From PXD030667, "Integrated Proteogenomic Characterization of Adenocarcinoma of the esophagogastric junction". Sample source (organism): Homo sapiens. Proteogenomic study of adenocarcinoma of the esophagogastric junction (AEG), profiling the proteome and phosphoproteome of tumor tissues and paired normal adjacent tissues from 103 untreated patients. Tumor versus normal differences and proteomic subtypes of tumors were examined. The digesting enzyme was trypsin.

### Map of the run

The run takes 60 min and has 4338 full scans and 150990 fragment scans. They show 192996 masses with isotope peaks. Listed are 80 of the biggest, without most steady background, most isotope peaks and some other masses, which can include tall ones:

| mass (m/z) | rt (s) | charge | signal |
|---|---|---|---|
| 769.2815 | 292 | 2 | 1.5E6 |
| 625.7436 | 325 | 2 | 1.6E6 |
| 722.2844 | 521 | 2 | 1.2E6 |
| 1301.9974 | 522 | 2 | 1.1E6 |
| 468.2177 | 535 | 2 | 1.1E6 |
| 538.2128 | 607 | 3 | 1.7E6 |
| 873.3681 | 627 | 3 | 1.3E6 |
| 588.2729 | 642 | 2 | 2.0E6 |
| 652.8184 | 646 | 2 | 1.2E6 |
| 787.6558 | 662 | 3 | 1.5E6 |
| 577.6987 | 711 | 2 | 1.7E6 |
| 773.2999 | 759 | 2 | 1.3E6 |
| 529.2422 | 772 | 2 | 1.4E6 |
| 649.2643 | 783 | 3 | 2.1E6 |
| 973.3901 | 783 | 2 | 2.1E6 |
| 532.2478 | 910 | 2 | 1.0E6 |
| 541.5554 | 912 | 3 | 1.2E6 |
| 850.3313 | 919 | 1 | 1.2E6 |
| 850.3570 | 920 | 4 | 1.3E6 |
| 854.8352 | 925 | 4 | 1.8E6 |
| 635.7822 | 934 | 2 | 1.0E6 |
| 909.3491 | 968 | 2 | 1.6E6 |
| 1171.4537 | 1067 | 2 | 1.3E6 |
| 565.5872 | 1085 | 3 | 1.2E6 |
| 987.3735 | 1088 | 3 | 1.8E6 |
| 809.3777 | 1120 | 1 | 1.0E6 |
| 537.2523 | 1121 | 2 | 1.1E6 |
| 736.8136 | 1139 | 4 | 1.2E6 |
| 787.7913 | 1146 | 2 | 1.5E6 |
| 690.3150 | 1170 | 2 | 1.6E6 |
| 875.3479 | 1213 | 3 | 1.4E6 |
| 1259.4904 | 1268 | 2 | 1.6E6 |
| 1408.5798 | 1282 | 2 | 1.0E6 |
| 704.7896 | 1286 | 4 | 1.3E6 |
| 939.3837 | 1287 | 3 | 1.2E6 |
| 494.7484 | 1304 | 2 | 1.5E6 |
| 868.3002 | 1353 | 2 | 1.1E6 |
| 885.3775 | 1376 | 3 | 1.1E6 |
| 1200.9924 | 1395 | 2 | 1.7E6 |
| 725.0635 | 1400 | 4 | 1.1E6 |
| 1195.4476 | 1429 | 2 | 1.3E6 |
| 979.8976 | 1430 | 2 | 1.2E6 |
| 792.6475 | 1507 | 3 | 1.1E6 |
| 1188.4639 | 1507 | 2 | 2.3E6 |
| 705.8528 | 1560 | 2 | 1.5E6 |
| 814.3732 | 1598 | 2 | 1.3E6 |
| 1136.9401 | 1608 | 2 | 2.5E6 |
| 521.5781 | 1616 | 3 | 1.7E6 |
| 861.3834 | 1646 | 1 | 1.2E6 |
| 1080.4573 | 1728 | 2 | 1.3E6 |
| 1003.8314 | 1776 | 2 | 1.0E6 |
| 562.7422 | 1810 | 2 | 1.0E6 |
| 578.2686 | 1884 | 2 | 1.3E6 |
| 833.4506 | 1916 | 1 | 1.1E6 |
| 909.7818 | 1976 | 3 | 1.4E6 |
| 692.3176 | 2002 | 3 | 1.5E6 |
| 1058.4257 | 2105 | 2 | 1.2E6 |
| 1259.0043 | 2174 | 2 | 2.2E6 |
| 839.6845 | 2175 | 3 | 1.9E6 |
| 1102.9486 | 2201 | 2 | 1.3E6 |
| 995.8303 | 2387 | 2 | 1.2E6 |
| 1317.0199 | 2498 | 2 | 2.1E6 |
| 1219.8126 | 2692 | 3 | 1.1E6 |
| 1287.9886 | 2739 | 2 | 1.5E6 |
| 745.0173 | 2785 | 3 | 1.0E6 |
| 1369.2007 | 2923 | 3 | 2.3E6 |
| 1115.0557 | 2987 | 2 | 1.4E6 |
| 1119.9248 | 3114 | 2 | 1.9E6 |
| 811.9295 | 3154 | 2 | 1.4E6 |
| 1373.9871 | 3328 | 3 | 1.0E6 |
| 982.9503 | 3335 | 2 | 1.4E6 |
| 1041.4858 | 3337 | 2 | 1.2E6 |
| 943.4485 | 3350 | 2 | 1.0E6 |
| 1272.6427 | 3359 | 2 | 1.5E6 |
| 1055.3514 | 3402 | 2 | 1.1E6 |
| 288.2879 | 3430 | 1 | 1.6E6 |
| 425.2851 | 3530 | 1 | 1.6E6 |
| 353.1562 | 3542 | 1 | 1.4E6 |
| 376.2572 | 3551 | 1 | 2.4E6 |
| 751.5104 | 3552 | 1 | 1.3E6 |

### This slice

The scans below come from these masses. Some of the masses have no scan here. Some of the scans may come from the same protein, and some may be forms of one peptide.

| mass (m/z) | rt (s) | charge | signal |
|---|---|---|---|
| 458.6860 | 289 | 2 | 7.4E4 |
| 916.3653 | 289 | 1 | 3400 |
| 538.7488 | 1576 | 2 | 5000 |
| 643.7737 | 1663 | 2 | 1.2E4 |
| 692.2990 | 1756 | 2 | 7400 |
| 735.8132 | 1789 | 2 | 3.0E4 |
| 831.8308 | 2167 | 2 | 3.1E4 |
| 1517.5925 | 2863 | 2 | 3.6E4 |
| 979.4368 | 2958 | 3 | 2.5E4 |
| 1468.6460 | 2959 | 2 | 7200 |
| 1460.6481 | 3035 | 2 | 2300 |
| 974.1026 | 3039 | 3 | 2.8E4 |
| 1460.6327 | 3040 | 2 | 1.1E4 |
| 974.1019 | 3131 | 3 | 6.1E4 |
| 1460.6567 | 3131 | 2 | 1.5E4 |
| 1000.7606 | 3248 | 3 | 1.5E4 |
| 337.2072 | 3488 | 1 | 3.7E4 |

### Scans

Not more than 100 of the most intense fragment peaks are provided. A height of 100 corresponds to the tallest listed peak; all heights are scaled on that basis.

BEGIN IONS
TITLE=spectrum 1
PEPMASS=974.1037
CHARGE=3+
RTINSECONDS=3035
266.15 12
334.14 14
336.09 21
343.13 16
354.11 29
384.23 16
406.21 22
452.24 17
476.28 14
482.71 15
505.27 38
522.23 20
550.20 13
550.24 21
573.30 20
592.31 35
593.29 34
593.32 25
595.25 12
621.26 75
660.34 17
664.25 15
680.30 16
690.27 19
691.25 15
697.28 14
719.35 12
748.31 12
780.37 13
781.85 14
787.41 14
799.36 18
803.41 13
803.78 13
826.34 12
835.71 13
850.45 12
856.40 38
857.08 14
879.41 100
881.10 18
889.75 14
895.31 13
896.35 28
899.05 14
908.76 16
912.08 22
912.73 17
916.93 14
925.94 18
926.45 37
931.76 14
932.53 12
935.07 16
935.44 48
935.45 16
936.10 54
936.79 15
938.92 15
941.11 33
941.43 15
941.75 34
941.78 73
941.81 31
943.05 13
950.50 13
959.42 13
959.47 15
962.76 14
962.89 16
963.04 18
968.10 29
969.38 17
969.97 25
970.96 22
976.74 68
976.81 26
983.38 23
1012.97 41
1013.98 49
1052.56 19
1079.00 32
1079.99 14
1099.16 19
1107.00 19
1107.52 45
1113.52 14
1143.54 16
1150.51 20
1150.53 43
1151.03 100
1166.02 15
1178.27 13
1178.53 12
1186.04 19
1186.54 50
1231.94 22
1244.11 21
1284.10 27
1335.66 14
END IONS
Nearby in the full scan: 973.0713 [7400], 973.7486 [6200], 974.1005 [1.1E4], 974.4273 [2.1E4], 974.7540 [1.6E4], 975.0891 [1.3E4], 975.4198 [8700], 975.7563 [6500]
Shortlist: {"VSS[+79.9663]PVASGMSSPSGGSTVSFSHTLPDFSK": 0.80, "VS[+79.9663]SPVASGMSSPSGGSTVSFSHTLPDFSK": 0.10}
The site of the modification is ambiguous.
Marked peaks, taking the likeliest candidate: 593.29 = y5+ | 925.94 = y18++ | 1012.97 = y20++ | 1107.00 = y22++ | 1150.53 = y23++ | 1186.04 = y24++ | 1284.10 = y26++ | 856.40 = y26+++ | 354.11 = b3+ | 550.24 = b5+ | 621.26 = b6+ | 896.35 = b9+ | 983.38 = b10+ | 926.45 = y8-H2O+ | 916.93 = y18-H2O++ | 336.09 = b3-H2O+ | 452.24 = b5-H3PO4+ | 690.27 = b7-H2O+ | 522.23 = a5+ | 941.43 = prec-H3PO4+++ | 968.10 = prec-H2O+++ | 1151.03 = y23++ isotope | 1186.54 = y24++ isotope

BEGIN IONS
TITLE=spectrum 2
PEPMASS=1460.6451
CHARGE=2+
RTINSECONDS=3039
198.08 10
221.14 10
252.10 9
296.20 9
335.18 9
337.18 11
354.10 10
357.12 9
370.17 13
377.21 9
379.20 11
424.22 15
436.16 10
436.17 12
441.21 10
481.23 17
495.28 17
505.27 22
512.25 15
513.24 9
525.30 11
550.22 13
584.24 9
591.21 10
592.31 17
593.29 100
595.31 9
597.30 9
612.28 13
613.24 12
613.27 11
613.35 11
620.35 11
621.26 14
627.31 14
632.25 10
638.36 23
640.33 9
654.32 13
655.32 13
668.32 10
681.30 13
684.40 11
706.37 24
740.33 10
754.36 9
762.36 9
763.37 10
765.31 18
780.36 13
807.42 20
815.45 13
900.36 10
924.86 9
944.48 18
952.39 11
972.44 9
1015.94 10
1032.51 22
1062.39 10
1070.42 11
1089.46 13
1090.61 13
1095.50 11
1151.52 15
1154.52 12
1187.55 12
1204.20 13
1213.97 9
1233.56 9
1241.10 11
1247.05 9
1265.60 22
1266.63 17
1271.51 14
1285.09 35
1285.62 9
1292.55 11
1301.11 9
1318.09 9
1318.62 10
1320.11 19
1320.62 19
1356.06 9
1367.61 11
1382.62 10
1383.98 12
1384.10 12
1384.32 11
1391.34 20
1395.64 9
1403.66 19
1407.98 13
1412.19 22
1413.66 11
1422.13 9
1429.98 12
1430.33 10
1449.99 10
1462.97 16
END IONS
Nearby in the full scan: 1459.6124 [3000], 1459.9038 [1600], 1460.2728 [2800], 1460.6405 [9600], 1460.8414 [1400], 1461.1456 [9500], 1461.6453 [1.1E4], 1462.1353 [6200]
Shortlist: {"VSS[+79.9663]PVASGMSSPSGGSTVSFSHTLPDFSK": 0.80, "VS[+79.9663]SPVASGMSSPSGGSTVSFSHTLPDFSK": 0.05}
The site of the modification is ambiguous.
Marked peaks, taking the likeliest candidate: 593.29 = y5+ | 706.37 = y6+ | 807.42 = y7+ | 944.48 = y8+ | 1265.60 = y11+ | 1367.61 = y27++ | 354.10 = b3+ | 550.22 = b5+ | 621.26 = b6+ | 765.31 = b8+ | 1070.42 = b11+ | 1318.62 = y27-H3PO4++ | 972.44 = b11-H3PO4+

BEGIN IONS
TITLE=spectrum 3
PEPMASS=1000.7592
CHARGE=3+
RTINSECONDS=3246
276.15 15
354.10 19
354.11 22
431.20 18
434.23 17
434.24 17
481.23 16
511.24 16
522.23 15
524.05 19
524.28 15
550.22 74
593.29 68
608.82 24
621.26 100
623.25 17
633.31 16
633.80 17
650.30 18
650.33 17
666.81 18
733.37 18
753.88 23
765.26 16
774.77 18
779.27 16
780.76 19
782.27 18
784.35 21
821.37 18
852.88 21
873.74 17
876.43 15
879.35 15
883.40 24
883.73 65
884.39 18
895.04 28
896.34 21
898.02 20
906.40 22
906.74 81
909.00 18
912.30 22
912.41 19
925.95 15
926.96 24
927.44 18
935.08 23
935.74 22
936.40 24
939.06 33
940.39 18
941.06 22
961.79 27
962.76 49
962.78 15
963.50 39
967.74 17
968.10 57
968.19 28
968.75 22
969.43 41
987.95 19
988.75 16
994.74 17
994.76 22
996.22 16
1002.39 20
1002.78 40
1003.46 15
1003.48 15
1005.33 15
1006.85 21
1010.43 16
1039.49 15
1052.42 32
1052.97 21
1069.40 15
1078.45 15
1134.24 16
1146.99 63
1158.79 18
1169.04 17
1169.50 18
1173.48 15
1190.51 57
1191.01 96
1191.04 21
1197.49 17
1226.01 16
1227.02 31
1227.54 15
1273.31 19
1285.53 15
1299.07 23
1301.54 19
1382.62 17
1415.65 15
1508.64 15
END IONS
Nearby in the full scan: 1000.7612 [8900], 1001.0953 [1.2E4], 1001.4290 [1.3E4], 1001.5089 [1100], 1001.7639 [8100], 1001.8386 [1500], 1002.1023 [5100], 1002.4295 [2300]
Shortlist: {"VSS[+79.9663]PVASGMSS[+79.9663]PSGGSTVSFSHTLPDFSK": 0.45, "VSS[+79.9663]PVASGMS[+79.9663]SPSGGSTVSFSHTLPDFSK": 0.25, "VS[+79.9663]SPVASGMSS[+79.9663]PSGGSTVSFSHTLPDFSK": 0.10, "VS[+79.9663]SPVASGMS[+79.9663]SPSGGSTVSFSHTLPDFSK": 0.05}
The site of the modification is ambiguous.
Marked peaks, taking the likeliest candidate: 593.29 = y5+ | 633.31 = y11++ | 733.37 = y13++ | 925.95 = y18++ | 1052.97 = y20++ | 1146.99 = y22++ | 1190.51 = y23++ | 1226.01 = y24++ | 967.74 = y28+++ | 354.11 = b3+ | 550.22 = b5+ | 621.26 = b6+ | 896.34 = b9+ | 927.44 = y8-NH3+ | 1052.42 = b11-H3PO4+ | 1301.54 = b26-H2O++ | 522.23 = a5+ | 968.10 = prec-H3PO4+++ | 994.76 = prec-H2O+++ | 633.80 = y11++ isotope | 1191.01 = y23++ isotope

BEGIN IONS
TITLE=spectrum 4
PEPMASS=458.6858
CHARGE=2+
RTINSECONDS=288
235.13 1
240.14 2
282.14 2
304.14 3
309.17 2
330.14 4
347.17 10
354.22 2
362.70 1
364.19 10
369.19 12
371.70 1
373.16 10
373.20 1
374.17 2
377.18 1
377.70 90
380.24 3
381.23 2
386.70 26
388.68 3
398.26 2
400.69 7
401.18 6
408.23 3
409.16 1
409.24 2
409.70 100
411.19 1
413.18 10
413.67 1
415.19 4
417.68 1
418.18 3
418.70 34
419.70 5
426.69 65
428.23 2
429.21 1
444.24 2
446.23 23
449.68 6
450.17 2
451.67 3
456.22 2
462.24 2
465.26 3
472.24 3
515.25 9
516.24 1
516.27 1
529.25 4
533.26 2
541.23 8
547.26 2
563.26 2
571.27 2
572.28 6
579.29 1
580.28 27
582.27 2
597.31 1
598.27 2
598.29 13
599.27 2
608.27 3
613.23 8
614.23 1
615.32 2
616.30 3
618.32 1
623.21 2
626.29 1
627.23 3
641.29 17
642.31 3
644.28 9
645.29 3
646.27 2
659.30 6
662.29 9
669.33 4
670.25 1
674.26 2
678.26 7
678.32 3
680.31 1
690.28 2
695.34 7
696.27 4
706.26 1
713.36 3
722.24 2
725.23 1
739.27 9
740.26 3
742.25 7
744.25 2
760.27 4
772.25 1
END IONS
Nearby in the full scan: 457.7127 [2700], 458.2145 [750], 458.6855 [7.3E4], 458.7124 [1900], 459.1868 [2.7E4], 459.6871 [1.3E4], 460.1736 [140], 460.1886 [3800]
Shortlist: {"RM[+15.9949]S[+79.9663]VGDR": 0.99}
Marked peaks: 347.17 = y3+ | 446.23 = y4+ | 613.23 = y5+ | 760.27 = y6+ | 304.14 = b2+ | 627.23 = b5+ | 742.25 = b6+ | 330.14 = y3-NH3+ | 428.23 = y4-H2O+ | 429.21 = y4-NH3+ | 515.25 = y5-H3PO4+ | 662.29 = y6-H3PO4+ | 696.27 = y6-CH4SO+ | 240.14 = b2-CH4SO+ | 373.16 = b3-H3PO4+ | 472.24 = b4-H3PO4+ | 529.25 = b5-H3PO4+ | 644.28 = b6-H3PO4+ | 678.26 = b6-CH4SO+ | 725.23 = b6-NH3+ | 409.70 = prec-H3PO4++ | 426.69 = prec-CH4SO++ | 449.68 = prec-H2O++ | 450.17 = prec-NH3++

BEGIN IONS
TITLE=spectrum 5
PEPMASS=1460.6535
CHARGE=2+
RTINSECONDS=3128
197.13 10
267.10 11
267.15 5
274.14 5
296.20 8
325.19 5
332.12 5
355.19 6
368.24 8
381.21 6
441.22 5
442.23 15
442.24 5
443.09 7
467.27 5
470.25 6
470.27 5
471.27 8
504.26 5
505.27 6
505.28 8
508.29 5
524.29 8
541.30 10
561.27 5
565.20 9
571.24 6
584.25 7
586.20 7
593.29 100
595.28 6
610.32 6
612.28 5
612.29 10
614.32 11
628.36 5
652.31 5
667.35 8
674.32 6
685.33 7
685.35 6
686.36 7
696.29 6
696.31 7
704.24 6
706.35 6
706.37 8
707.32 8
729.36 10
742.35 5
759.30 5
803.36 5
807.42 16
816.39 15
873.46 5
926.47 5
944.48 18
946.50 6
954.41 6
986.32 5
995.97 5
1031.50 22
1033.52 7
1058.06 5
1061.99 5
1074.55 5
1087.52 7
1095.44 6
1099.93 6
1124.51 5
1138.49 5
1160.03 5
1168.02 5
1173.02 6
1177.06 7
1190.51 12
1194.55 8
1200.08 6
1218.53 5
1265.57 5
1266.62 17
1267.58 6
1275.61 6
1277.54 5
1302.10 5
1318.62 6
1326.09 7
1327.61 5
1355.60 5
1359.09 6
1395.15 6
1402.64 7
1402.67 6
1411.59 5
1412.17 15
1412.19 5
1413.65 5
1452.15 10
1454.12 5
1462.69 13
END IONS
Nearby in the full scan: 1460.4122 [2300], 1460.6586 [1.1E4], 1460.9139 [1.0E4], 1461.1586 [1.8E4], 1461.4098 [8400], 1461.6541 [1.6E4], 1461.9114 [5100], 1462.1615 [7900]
Shortlist: {"VSSPVASGMSS[+79.9663]PSGGSTVSFSHTLPDFSK": 0.25, "VSSPVASGMSSPSGGSTVS[+79.9663]FSHTLPDFSK": 0.20, "VSSPVASGMSSPSGGS[+79.9663]TVSFSHTLPDFSK": 0.15, "VSSPVASGMSSPS[+79.9663]GGSTVSFSHTLPDFSK": 0.10}
The site of the modification is ambiguous.
Marked peaks, taking the likeliest candidate: 381.21 = y3+ | 593.29 = y5+ | 706.37 = y6+ | 807.42 = y7+ | 944.48 = y8+ | 1031.50 = y9+ | 1190.51 = y23++ | 274.14 = b3+ | 470.25 = b5+ | 541.30 = b6+ | 685.35 = b8+ | 816.39 = b9+ | 926.47 = y8-H2O+ | 1138.49 = y22-NH3++ | 1177.06 = y24-H3PO4++ | 1318.62 = y27-H3PO4++ | 1359.09 = y27-NH3++ | 610.32 = b7-H2O+ | 667.35 = b8-H2O+ | 1452.15 = prec-NH3++

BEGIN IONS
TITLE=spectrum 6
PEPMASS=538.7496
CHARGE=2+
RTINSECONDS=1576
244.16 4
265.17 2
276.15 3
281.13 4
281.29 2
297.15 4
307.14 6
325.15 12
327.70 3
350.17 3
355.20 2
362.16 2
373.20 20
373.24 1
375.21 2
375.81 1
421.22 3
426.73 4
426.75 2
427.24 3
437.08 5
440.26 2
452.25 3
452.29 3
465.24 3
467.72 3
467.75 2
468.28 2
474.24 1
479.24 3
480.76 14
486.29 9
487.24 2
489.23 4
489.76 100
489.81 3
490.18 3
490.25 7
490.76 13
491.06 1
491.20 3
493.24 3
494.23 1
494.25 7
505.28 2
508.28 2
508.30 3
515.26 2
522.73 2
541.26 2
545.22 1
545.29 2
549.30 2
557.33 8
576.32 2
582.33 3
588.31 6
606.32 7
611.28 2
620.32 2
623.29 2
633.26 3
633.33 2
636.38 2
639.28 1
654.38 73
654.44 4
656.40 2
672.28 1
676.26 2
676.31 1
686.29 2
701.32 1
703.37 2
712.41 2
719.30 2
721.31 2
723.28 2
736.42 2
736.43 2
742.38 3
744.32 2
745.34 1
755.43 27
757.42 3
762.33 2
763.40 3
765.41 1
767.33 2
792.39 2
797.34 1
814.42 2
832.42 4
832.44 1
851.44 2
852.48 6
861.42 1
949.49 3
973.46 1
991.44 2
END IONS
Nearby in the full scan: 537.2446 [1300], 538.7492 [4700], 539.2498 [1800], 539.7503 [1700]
Shortlist: {"GS[+79.9663]PTPALPEK": 0.99}
Marked peaks: 276.15 = y2+ | 373.20 = y3+ | 486.29 = y4+ | 557.33 = y5+ | 654.38 = y6+ | 327.70 = y6++ | 755.43 = y7+ | 852.48 = y8+ | 426.75 = y8++ | 355.20 = y3-H2O+ | 468.28 = y4-H2O+ | 636.38 = y6-H2O+ | 325.15 = b4-H3PO4+ | 493.24 = b6-H3PO4+ | 606.32 = b7-H3PO4+ | 686.29 = b7-H2O+ | 703.37 = b8-H3PO4+ | 832.42 = b9-H3PO4+ | 489.76 = prec-H3PO4++

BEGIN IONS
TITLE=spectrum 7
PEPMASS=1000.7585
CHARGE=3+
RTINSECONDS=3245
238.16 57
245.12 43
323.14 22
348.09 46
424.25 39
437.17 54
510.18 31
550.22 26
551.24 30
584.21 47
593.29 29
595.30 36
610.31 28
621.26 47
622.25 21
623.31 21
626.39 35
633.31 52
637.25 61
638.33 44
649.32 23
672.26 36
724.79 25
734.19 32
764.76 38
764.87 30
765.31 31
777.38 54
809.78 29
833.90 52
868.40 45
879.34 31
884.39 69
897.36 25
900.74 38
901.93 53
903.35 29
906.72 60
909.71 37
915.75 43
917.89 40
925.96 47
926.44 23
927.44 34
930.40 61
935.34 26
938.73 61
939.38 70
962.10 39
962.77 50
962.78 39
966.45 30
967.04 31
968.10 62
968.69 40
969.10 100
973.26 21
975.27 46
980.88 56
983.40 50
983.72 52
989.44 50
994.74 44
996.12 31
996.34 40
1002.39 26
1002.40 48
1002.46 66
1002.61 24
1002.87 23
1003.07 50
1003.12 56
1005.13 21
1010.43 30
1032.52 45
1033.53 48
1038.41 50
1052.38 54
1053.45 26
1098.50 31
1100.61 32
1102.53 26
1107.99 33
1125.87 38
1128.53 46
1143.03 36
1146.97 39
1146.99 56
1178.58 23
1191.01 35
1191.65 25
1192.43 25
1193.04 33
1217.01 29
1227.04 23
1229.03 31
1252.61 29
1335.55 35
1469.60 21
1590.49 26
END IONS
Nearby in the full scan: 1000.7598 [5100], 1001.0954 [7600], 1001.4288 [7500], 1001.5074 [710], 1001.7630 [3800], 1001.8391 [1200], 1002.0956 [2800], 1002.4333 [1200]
Shortlist: {"VSS[+79.9663]PVASGMSS[+79.9663]PSGGSTVSFSHTLPDFSK": 0.35, "VSS[+79.9663]PVASGMS[+79.9663]SPSGGSTVSFSHTLPDFSK": 0.15, "VS[+79.9663]SPVASGMSS[+79.9663]PSGGSTVSFSHTLPDFSK": 0.10, "VSSPVAS[+79.9663]GMSS[+79.9663]PSGGSTVSFSHTLPDFSK": 0.10}
The site of the modification is ambiguous.
Marked peaks, taking the likeliest candidate: 593.29 = y5+ | 1178.58 = y10+ | 633.31 = y11++ | 833.90 = y16++ | 925.96 = y18++ | 1146.99 = y22++ | 938.73 = y27+++ | 550.22 = b5+ | 621.26 = b6+ | 765.31 = b8+ | 983.40 = b10+ | 1217.01 = y24-H2O++ | 610.31 = b7-H3PO4+ | 968.10 = prec-H3PO4+++ | 994.74 = prec-H2O+++

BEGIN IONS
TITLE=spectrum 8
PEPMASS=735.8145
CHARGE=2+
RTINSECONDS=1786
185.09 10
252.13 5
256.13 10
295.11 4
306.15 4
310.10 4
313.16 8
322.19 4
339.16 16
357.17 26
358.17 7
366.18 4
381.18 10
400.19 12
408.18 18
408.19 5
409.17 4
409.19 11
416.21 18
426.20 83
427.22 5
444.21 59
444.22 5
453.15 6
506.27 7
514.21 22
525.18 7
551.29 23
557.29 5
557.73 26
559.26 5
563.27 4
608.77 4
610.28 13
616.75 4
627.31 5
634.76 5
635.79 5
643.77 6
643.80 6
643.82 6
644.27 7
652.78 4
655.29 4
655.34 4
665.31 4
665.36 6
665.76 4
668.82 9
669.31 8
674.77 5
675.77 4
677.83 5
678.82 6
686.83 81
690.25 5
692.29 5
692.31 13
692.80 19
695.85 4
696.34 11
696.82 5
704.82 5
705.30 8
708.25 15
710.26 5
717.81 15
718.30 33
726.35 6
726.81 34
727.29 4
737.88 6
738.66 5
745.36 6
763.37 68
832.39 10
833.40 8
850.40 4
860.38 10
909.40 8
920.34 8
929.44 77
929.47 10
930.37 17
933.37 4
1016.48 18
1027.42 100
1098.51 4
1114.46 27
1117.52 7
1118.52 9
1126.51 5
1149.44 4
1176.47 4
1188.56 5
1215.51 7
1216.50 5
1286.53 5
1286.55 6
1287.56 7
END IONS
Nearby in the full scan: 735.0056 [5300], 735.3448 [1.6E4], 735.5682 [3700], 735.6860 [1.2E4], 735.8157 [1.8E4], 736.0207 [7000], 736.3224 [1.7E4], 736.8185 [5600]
Shortlist: {"SPATSPS[+79.9663]PDSAAFR": 0.99}
Marked peaks: 551.29 = y5+ | 763.37 = y7+ | 930.37 = y8+ | 1027.42 = y9+ | 514.21 = y9++ | 1114.46 = y10+ | 557.73 = y10++ | 1215.51 = y11+ | 1286.55 = y12+ | 643.77 = y12++ | 692.31 = y13++ | 185.09 = b2+ | 256.13 = b3+ | 357.17 = b4+ | 444.21 = b5+ | 708.25 = b7+ | 920.34 = b9+ | 1149.44 = b12+ | 745.36 = y7-H2O+ | 832.39 = y8-H3PO4+ | 929.44 = y9-H3PO4+ | 1016.48 = y10-H3PO4+ | 1117.52 = y11-H3PO4+ | 559.26 = y11-H3PO4++ | 1188.56 = y12-H3PO4+ | 634.76 = y12-H2O++ | 339.16 = b4-H2O+ | 426.20 = b5-H2O+ | 610.28 = b7-H3PO4+ | 690.25 = b7-H2O+ | 909.40 = b10-H3PO4+ | 416.21 = a5+ | 686.83 = prec-H3PO4++ | 726.81 = prec-H2O++ | 644.27 = y12++ isotope | 1118.52 = y11-H3PO4+ isotope | 1287.56 = y12+ isotope

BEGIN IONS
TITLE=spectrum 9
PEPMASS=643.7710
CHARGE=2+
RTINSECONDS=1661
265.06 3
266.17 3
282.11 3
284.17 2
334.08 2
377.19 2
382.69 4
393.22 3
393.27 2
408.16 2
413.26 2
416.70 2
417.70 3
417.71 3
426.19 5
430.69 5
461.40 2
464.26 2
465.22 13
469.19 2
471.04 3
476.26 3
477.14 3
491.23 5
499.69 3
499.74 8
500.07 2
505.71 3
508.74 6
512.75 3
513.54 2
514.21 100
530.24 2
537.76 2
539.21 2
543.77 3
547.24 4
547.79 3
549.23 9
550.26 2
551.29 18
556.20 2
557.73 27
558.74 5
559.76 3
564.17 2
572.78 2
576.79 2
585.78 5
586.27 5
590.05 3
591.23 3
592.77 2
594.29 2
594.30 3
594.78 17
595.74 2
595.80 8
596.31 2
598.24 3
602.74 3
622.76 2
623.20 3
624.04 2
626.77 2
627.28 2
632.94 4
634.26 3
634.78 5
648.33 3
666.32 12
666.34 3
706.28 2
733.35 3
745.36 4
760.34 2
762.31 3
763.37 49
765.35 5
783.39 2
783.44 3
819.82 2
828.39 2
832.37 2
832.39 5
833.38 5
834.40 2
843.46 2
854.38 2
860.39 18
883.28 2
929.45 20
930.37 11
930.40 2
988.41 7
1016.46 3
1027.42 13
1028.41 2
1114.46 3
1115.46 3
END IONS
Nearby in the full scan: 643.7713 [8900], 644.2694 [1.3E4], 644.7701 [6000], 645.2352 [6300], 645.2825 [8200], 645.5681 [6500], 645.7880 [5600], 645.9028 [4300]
Against scan 8, the neutral mass is about 184.09 Da lighter. Shared peaks include that scan's y5+, y7+, y8+, y9+, y9++, y10+ and y10++.
Shortlist: {"ATSPS[+79.9663]PDSAAFR": 0.99}
Marked peaks: 393.22 = y3+ | 464.26 = y4+ | 551.29 = y5+ | 666.32 = y6+ | 763.37 = y7+ | 930.37 = y8+ | 1027.42 = y9+ | 514.21 = y9++ | 1114.46 = y10+ | 557.73 = y10++ | 745.36 = y7-H2O+ | 832.39 = y8-H3PO4+ | 416.70 = y8-H3PO4++ | 929.45 = y9-H3PO4+ | 465.22 = y9-H3PO4++ | 508.74 = y10-H3PO4++ | 426.19 = b5-H3PO4+ | 594.78 = prec-H3PO4++ | 564.17 = internal-PS[+79.9663]PDS | 1115.46 = y10+ isotope

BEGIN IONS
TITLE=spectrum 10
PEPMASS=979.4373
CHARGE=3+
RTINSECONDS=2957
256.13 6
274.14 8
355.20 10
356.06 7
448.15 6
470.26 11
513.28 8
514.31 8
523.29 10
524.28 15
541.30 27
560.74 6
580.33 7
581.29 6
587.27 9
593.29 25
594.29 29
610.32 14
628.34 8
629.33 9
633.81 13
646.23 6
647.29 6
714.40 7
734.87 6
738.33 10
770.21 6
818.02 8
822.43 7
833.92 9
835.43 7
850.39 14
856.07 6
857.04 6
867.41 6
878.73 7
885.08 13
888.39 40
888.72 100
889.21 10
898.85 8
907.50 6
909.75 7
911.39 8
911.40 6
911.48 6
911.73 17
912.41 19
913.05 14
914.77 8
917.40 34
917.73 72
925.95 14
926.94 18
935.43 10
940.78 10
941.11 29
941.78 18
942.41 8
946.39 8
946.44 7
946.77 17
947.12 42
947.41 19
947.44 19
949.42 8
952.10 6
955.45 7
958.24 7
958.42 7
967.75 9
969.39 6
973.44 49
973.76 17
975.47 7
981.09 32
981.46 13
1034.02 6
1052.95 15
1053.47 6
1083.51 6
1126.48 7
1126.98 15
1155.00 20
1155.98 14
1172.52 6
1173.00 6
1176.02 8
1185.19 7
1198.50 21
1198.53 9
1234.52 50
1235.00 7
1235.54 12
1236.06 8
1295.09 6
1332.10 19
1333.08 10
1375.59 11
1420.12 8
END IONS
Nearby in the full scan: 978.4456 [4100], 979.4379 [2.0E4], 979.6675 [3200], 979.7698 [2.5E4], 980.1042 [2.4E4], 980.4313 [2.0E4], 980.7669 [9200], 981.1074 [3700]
Shortlist: {"VSSPVASGM[+15.9949]SS[+79.9663]PSGGSTVSFSHTLPDFSK": 0.55, "VSSPVASGM[+15.9949]S[+79.9663]SPSGGSTVSFSHTLPDFSK": 0.15, "VSSPVASGM[+15.9949]SSPSGGSTVS[+79.9663]FSHTLPDFSK": 0.05, "VSSPVASGM[+15.9949]SSPSGGSTVSFS[+79.9663]HTLPDFSK": 0.05}
The site of the modification is ambiguous.
Marked peaks, taking the likeliest candidate: 593.29 = y5+ | 833.92 = y16++ | 925.95 = y18++ | 1052.95 = y20++ | 1126.48 = y21++ | 1155.00 = y22++ | 1198.50 = y23++ | 1332.10 = y26++ | 888.39 = y26+++ | 1375.59 = y27++ | 917.40 = y27+++ | 274.14 = b3+ | 470.26 = b5+ | 541.30 = b6+ | 628.34 = b7+ | 1172.52 = b24++ | 581.29 = y10-NH3++ | 256.13 = b3-H2O+ | 523.29 = b6-H2O+ | 610.32 = b7-H2O+ | 946.77 = prec-H3PO4+++ | 973.44 = prec-H2O+++ | 973.76 = prec-NH3+++ | 355.20 = internal-SPVA | 888.72 = y26+++ isotope | 917.73 = y27+++ isotope | 947.12 = prec-H3PO4+++ isotope | 1126.98 = y21++ isotope

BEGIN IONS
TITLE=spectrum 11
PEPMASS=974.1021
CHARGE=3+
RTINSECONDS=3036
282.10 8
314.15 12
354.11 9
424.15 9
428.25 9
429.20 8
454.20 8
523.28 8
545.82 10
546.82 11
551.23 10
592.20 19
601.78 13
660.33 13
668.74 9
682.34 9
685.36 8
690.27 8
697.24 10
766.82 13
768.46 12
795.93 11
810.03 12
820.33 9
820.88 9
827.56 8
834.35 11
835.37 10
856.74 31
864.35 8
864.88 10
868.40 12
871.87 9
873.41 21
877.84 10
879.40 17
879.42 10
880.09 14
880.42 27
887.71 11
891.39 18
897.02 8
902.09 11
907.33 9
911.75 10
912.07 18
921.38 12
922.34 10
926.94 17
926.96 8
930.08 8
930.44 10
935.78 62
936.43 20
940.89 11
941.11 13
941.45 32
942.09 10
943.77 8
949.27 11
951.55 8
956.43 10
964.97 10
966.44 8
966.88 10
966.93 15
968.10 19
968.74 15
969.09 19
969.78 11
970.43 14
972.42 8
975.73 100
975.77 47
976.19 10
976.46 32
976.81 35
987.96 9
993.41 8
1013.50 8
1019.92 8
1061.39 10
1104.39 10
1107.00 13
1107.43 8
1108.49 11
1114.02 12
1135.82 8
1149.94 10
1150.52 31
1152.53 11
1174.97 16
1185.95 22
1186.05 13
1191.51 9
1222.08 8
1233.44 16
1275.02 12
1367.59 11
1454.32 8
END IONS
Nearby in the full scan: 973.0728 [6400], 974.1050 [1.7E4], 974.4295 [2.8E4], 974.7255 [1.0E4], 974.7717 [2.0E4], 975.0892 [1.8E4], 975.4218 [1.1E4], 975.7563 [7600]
Shortlist: {"VSS[+79.9663]PVASGMSSPSGGSTVSFSHTLPDFSK": 0.50, "VS[+79.9663]SPVASGMSSPSGGSTVSFSHTLPDFSK": 0.10}
The site of the modification is ambiguous.
Marked peaks, taking the likeliest candidate: 1107.00 = y22++ | 1150.52 = y23++ | 1186.05 = y24++ | 1367.59 = y27++ | 912.07 = y27+++ | 354.11 = b3+ | 1013.50 = y9-H2O+ | 523.28 = b6-H3PO4+ | 941.45 = prec-H3PO4+++ | 968.10 = prec-H2O+++

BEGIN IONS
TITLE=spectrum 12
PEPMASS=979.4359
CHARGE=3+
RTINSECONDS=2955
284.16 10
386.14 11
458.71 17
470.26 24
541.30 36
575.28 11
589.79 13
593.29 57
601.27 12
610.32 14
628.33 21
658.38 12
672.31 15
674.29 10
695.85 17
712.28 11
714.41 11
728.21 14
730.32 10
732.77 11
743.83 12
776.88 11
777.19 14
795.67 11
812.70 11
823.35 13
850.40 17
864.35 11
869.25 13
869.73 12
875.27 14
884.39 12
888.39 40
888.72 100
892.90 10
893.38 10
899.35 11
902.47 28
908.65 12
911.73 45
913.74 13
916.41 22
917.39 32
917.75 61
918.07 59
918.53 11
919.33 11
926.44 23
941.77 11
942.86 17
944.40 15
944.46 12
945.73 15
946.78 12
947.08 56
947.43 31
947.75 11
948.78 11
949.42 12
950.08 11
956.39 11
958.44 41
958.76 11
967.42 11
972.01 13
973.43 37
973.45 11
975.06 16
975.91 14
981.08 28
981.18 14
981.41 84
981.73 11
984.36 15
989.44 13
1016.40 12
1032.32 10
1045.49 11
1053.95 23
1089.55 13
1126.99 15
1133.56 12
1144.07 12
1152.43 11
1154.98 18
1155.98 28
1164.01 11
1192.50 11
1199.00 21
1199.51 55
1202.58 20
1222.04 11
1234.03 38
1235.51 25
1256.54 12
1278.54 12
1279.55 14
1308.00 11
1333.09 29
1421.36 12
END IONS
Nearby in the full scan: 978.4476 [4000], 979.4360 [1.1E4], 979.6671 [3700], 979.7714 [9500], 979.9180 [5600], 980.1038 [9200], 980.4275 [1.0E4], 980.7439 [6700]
Shortlist: {"VSSPVASGM[+15.9949]SS[+79.9663]PSGGSTVSFSHTLPDFSK": 0.25, "VSSPVASGM[+15.9949]SSPS[+79.9663]GGSTVSFSHTLPDFSK": 0.20, "VSSPVASGM[+15.9949]SSPSGGSTVS[+79.9663]FSHTLPDFSK": 0.15, "VSSPVASGM[+15.9949]S[+79.9663]SPSGGSTVSFSHTLPDFSK": 0.10}
The site of the modification is ambiguous.
Marked peaks, taking the likeliest candidate: 593.29 = y5+ | 589.79 = y10++ | 776.88 = y14++ | 1154.98 = y22++ | 1234.03 = y24++ | 888.39 = y26+++ | 470.26 = b5+ | 541.30 = b6+ | 628.33 = b7+ | 1278.54 = b26++ | 575.28 = y5-H2O+ | 610.32 = b7-H2O+ | 946.78 = prec-H3PO4+++ | 973.43 = prec-H2O+++ | 888.72 = y26+++ isotope

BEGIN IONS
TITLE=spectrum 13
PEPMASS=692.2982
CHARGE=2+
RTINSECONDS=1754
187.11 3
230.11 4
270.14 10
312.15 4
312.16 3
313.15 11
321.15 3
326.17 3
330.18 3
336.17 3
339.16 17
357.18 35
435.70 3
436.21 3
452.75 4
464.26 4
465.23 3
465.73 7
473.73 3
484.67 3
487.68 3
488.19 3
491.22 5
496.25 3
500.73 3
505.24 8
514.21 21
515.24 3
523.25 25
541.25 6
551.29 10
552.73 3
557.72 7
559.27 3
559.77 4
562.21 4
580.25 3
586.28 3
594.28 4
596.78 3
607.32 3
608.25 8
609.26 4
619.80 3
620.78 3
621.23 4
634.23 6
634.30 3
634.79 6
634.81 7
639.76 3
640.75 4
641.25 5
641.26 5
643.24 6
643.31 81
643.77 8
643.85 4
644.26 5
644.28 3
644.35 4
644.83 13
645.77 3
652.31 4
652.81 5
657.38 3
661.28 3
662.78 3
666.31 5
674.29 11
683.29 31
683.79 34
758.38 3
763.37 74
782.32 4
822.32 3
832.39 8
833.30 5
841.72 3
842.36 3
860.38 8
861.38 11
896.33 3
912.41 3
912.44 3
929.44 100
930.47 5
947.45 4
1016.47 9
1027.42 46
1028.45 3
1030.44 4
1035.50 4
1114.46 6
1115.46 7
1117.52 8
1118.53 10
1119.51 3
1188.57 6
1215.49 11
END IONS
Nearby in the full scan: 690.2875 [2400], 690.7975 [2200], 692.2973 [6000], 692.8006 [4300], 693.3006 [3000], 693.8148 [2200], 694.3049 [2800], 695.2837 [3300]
Compared with scan 8, this peptide measures about 87.03 Da lighter. Recurring here: scan 8's y5+, y7+, y9+, y9++, y10+, y10++, y11+ and y12++. Shifted by that mass: scan 8's b4+ to 270.14 (b3+ here), b5+ to 357.18 (b4+ here), b7+ to 621.23 (b6+ here), b9+ to 833.30 (b8+ here).
Shortlist: {"PATSPS[+79.9663]PDSAAFR": 0.99}
Marked peaks: 464.26 = y4+ | 551.29 = y5+ | 666.31 = y6+ | 763.37 = y7+ | 1027.42 = y9+ | 514.21 = y9++ | 1114.46 = y10+ | 557.72 = y10++ | 1215.49 = y11+ | 608.25 = y11++ | 643.77 = y12++ | 270.14 = b3+ | 357.18 = b4+ | 621.23 = b6+ | 833.30 = b8+ | 832.39 = y8-H3PO4+ | 929.44 = y9-H3PO4+ | 465.23 = y9-H3PO4++ | 1016.47 = y10-H3PO4+ | 1117.52 = y11-H3PO4+ | 559.27 = y11-H3PO4++ | 1188.57 = y12-H3PO4+ | 339.16 = b4-H2O+ | 436.21 = b5-H2O+ | 523.25 = b6-H3PO4+ | 643.31 = prec-H3PO4++ | 683.29 = prec-H2O++ | 683.79 = prec-NH3++ | 230.11 = internal-SAA | 559.77 = y11-H3PO4++ isotope | 1115.46 = y10+ isotope

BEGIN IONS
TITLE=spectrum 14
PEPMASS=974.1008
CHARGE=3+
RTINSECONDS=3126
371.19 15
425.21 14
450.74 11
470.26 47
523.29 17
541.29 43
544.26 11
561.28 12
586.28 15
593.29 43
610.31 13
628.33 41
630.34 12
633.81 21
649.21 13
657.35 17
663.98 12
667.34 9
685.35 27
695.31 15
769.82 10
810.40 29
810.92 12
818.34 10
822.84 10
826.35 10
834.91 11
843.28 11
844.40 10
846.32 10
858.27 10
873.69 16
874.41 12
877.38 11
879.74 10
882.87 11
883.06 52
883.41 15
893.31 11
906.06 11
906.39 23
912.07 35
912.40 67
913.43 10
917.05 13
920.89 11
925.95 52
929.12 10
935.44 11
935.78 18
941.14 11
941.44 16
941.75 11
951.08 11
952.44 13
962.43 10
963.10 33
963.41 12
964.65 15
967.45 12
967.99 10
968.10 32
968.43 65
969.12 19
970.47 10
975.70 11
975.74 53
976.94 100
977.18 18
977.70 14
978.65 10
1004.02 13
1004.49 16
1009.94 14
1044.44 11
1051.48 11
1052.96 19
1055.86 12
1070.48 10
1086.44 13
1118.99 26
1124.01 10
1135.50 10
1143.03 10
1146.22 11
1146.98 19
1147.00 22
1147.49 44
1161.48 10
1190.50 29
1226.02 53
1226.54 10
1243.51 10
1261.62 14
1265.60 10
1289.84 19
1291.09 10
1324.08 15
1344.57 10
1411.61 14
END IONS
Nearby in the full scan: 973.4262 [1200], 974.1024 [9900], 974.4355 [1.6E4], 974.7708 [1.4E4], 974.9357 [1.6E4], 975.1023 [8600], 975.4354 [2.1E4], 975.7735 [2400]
Shortlist: {"VSSPVASGMSS[+79.9663]PSGGSTVSFSHTLPDFSK": 0.55, "VSSPVASGMS[+79.9663]SPSGGSTVSFSHTLPDFSK": 0.25}
The site of the modification is ambiguous.
Marked peaks, taking the likeliest candidate: 593.29 = y5+ | 1265.60 = y11+ | 925.95 = y18++ | 1052.96 = y20++ | 1147.00 = y22++ | 1190.50 = y23++ | 1226.02 = y24++ | 1324.08 = y26++ | 883.06 = y26+++ | 912.07 = y27+++ | 371.19 = b4+ | 470.26 = b5+ | 541.29 = b6+ | 628.33 = b7+ | 685.35 = b8+ | 1044.44 = y20-NH3++ | 523.29 = b6-H2O+ | 610.31 = b7-H2O+ | 667.34 = b8-H2O+ | 657.35 = a8+ | 941.44 = prec-H3PO4+++ | 968.10 = prec-H2O+++ | 968.43 = prec-NH3+++ | 912.40 = y27+++ isotope

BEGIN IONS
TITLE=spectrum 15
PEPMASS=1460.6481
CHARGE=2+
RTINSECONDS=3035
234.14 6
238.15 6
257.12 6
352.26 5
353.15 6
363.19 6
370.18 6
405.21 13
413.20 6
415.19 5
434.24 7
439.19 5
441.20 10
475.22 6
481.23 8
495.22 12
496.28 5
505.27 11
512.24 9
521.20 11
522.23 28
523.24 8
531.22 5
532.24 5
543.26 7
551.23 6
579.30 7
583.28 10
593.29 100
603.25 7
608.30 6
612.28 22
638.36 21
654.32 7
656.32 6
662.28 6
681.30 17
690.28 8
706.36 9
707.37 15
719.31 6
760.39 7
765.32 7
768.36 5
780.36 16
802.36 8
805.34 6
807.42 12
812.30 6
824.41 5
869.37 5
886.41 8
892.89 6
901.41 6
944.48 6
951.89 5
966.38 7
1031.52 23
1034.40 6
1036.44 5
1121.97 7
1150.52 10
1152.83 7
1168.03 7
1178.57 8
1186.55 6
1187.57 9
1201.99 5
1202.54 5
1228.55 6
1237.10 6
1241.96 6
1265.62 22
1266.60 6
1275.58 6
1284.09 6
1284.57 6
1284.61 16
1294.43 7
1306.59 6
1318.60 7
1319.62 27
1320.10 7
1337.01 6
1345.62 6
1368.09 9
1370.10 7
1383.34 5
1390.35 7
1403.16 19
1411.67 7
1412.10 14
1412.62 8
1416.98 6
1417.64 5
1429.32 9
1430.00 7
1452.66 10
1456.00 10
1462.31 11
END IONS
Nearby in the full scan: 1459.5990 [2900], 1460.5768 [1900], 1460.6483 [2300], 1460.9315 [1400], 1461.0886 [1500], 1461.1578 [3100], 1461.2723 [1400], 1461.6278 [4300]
Shortlist: {"VSS[+79.9663]PVASGMSSPSGGSTVSFSHTLPDFSK": 0.75, "VS[+79.9663]SPVASGMSSPSGGSTVSFSHTLPDFSK": 0.15}
The site of the modification is ambiguous.
Marked peaks, taking the likeliest candidate: 593.29 = y5+ | 807.42 = y7+ | 944.48 = y8+ | 1031.52 = y9+ | 1178.57 = y10+ | 1265.62 = y11+ | 1150.52 = y23++ | 1284.09 = y26++ | 765.32 = b8+ | 768.36 = y14-NH3++ | 1275.58 = y26-NH3++ | 1318.60 = y27-H3PO4++ | 603.25 = b6-H2O+ | 690.28 = b7-H2O+ | 1411.67 = prec-H3PO4++ | 543.26 = internal-PVASGM

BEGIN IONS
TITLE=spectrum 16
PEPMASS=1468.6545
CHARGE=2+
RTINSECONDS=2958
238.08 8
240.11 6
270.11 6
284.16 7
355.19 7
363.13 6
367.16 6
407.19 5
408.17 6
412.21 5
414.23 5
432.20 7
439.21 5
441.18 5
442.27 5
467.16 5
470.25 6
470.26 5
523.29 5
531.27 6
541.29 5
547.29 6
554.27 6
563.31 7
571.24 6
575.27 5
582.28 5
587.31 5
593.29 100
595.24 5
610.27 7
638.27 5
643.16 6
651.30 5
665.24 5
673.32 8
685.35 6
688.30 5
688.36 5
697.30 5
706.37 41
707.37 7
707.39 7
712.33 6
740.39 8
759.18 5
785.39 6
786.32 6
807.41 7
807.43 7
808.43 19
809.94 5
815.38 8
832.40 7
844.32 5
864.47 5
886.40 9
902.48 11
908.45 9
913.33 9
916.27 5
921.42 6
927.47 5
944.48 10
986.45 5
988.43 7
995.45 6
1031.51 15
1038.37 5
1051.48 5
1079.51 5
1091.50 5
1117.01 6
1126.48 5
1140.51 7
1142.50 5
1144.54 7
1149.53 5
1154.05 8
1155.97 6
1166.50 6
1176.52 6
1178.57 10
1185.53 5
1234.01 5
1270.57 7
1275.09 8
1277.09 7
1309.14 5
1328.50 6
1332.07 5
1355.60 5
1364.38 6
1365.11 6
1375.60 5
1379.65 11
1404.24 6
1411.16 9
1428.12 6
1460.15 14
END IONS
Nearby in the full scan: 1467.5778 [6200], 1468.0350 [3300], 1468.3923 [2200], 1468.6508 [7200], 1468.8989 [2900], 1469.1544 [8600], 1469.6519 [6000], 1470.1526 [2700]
Shortlist: {"VSSPVASGM[+15.9949]SS[+79.9663]PSGGSTVSFSHTLPDFSK": 0.25, "VSSPVASGM[+15.9949]SSPSGGSTVS[+79.9663]FSHTLPDFSK": 0.20, "VSSPVASGM[+15.9949]SSPSGGS[+79.9663]TVSFSHTLPDFSK": 0.10, "VSSPVASGM[+15.9949]S[+79.9663]SPSGGSTVSFSHTLPDFSK": 0.10}
The site of the modification is ambiguous.
Marked peaks, taking the likeliest candidate: 593.29 = y5+ | 706.37 = y6+ | 807.43 = y7+ | 944.48 = y8+ | 1031.51 = y9+ | 1178.57 = y10+ | 1126.48 = y21++ | 1234.01 = y24++ | 1332.07 = y26++ | 1375.60 = y27++ | 470.26 = b5+ | 685.35 = b8+ | 832.40 = b9+ | 575.27 = y5-H2O+ | 688.36 = y6-H2O+ | 927.47 = y8-NH3+ | 1149.53 = y23-H3PO4++ | 523.29 = b6-H2O+ | 988.43 = b11-H3PO4+ | 442.27 = a5+ | 1460.15 = prec-NH3++ | 284.16 = internal-SPV | 355.19 = internal-SPVA | 363.13 = internal-ASGM[+15.9949] | 412.21 = internal-PVASG

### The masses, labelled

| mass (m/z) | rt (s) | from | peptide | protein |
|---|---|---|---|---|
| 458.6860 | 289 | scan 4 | RM[+15.9949]S[+79.9663]VGDR | TNS1 |
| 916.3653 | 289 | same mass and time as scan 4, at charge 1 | RM[+15.9949]S[+79.9663]VGDR | TNS1 |
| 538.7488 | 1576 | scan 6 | GS[+79.9663]PTPALPEK | TNS1 |
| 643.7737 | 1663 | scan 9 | ATSPS[+79.9663]PDSAAFR | TNS1 |
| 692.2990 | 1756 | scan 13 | PATSPS[+79.9663]PDSAAFR | TNS1 |
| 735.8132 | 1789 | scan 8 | SPATSPS[+79.9663]PDSAAFR | TNS1 |
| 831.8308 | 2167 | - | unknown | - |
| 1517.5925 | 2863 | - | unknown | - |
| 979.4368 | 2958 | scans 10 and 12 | VSSPVASGM[+15.9949]SS[+79.9663]PSGGSTVSFSHTLPDFSK (uncertain) | TNS1, if the peptide is right |
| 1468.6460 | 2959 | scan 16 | VSSPVASGM[+15.9949]SS[+79.9663]PSGGSTVSFSHTLPDFSK (only a guess) | TNS1, if the peptide is right |
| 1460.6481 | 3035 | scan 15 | VSS[+79.9663]PVASGMSSPSGGSTVSFSHTLPDFSK (site uncertain) | TNS1 |
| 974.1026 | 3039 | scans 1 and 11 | VSS[+79.9663]PVASGMSSPSGGSTVSFSHTLPDFSK (site uncertain) | TNS1 |
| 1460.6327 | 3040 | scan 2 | VSS[+79.9663]PVASGMSSPSGGSTVSFSHTLPDFSK (site uncertain) | TNS1 |
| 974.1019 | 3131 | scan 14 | VSSPVASGMSS[+79.9663]PSGGSTVSFSHTLPDFSK (uncertain) | TNS1, if the peptide is right |
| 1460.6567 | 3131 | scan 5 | VSSPVASGMSS[+79.9663]PSGGSTVSFSHTLPDFSK (only a guess) | TNS1, if the peptide is right |
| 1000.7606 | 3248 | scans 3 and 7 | VSS[+79.9663]PVASGMSS[+79.9663]PSGGSTVSFSHTLPDFSK (site uncertain) | TNS1 |
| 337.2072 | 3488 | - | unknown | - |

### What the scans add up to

- Scans 1, 2, 3, 4, 6, 8, 9, 13 and 15: 6 peptides of Tensin-1 (TNS1, Q9HBL0). These scans cover residues 1469-1482, 1484-1493, 1495-1501 and 1515-1543 of its 1839 residues. Scans 5, 7, 10, 11, 12, 14 and 16 may belong here too.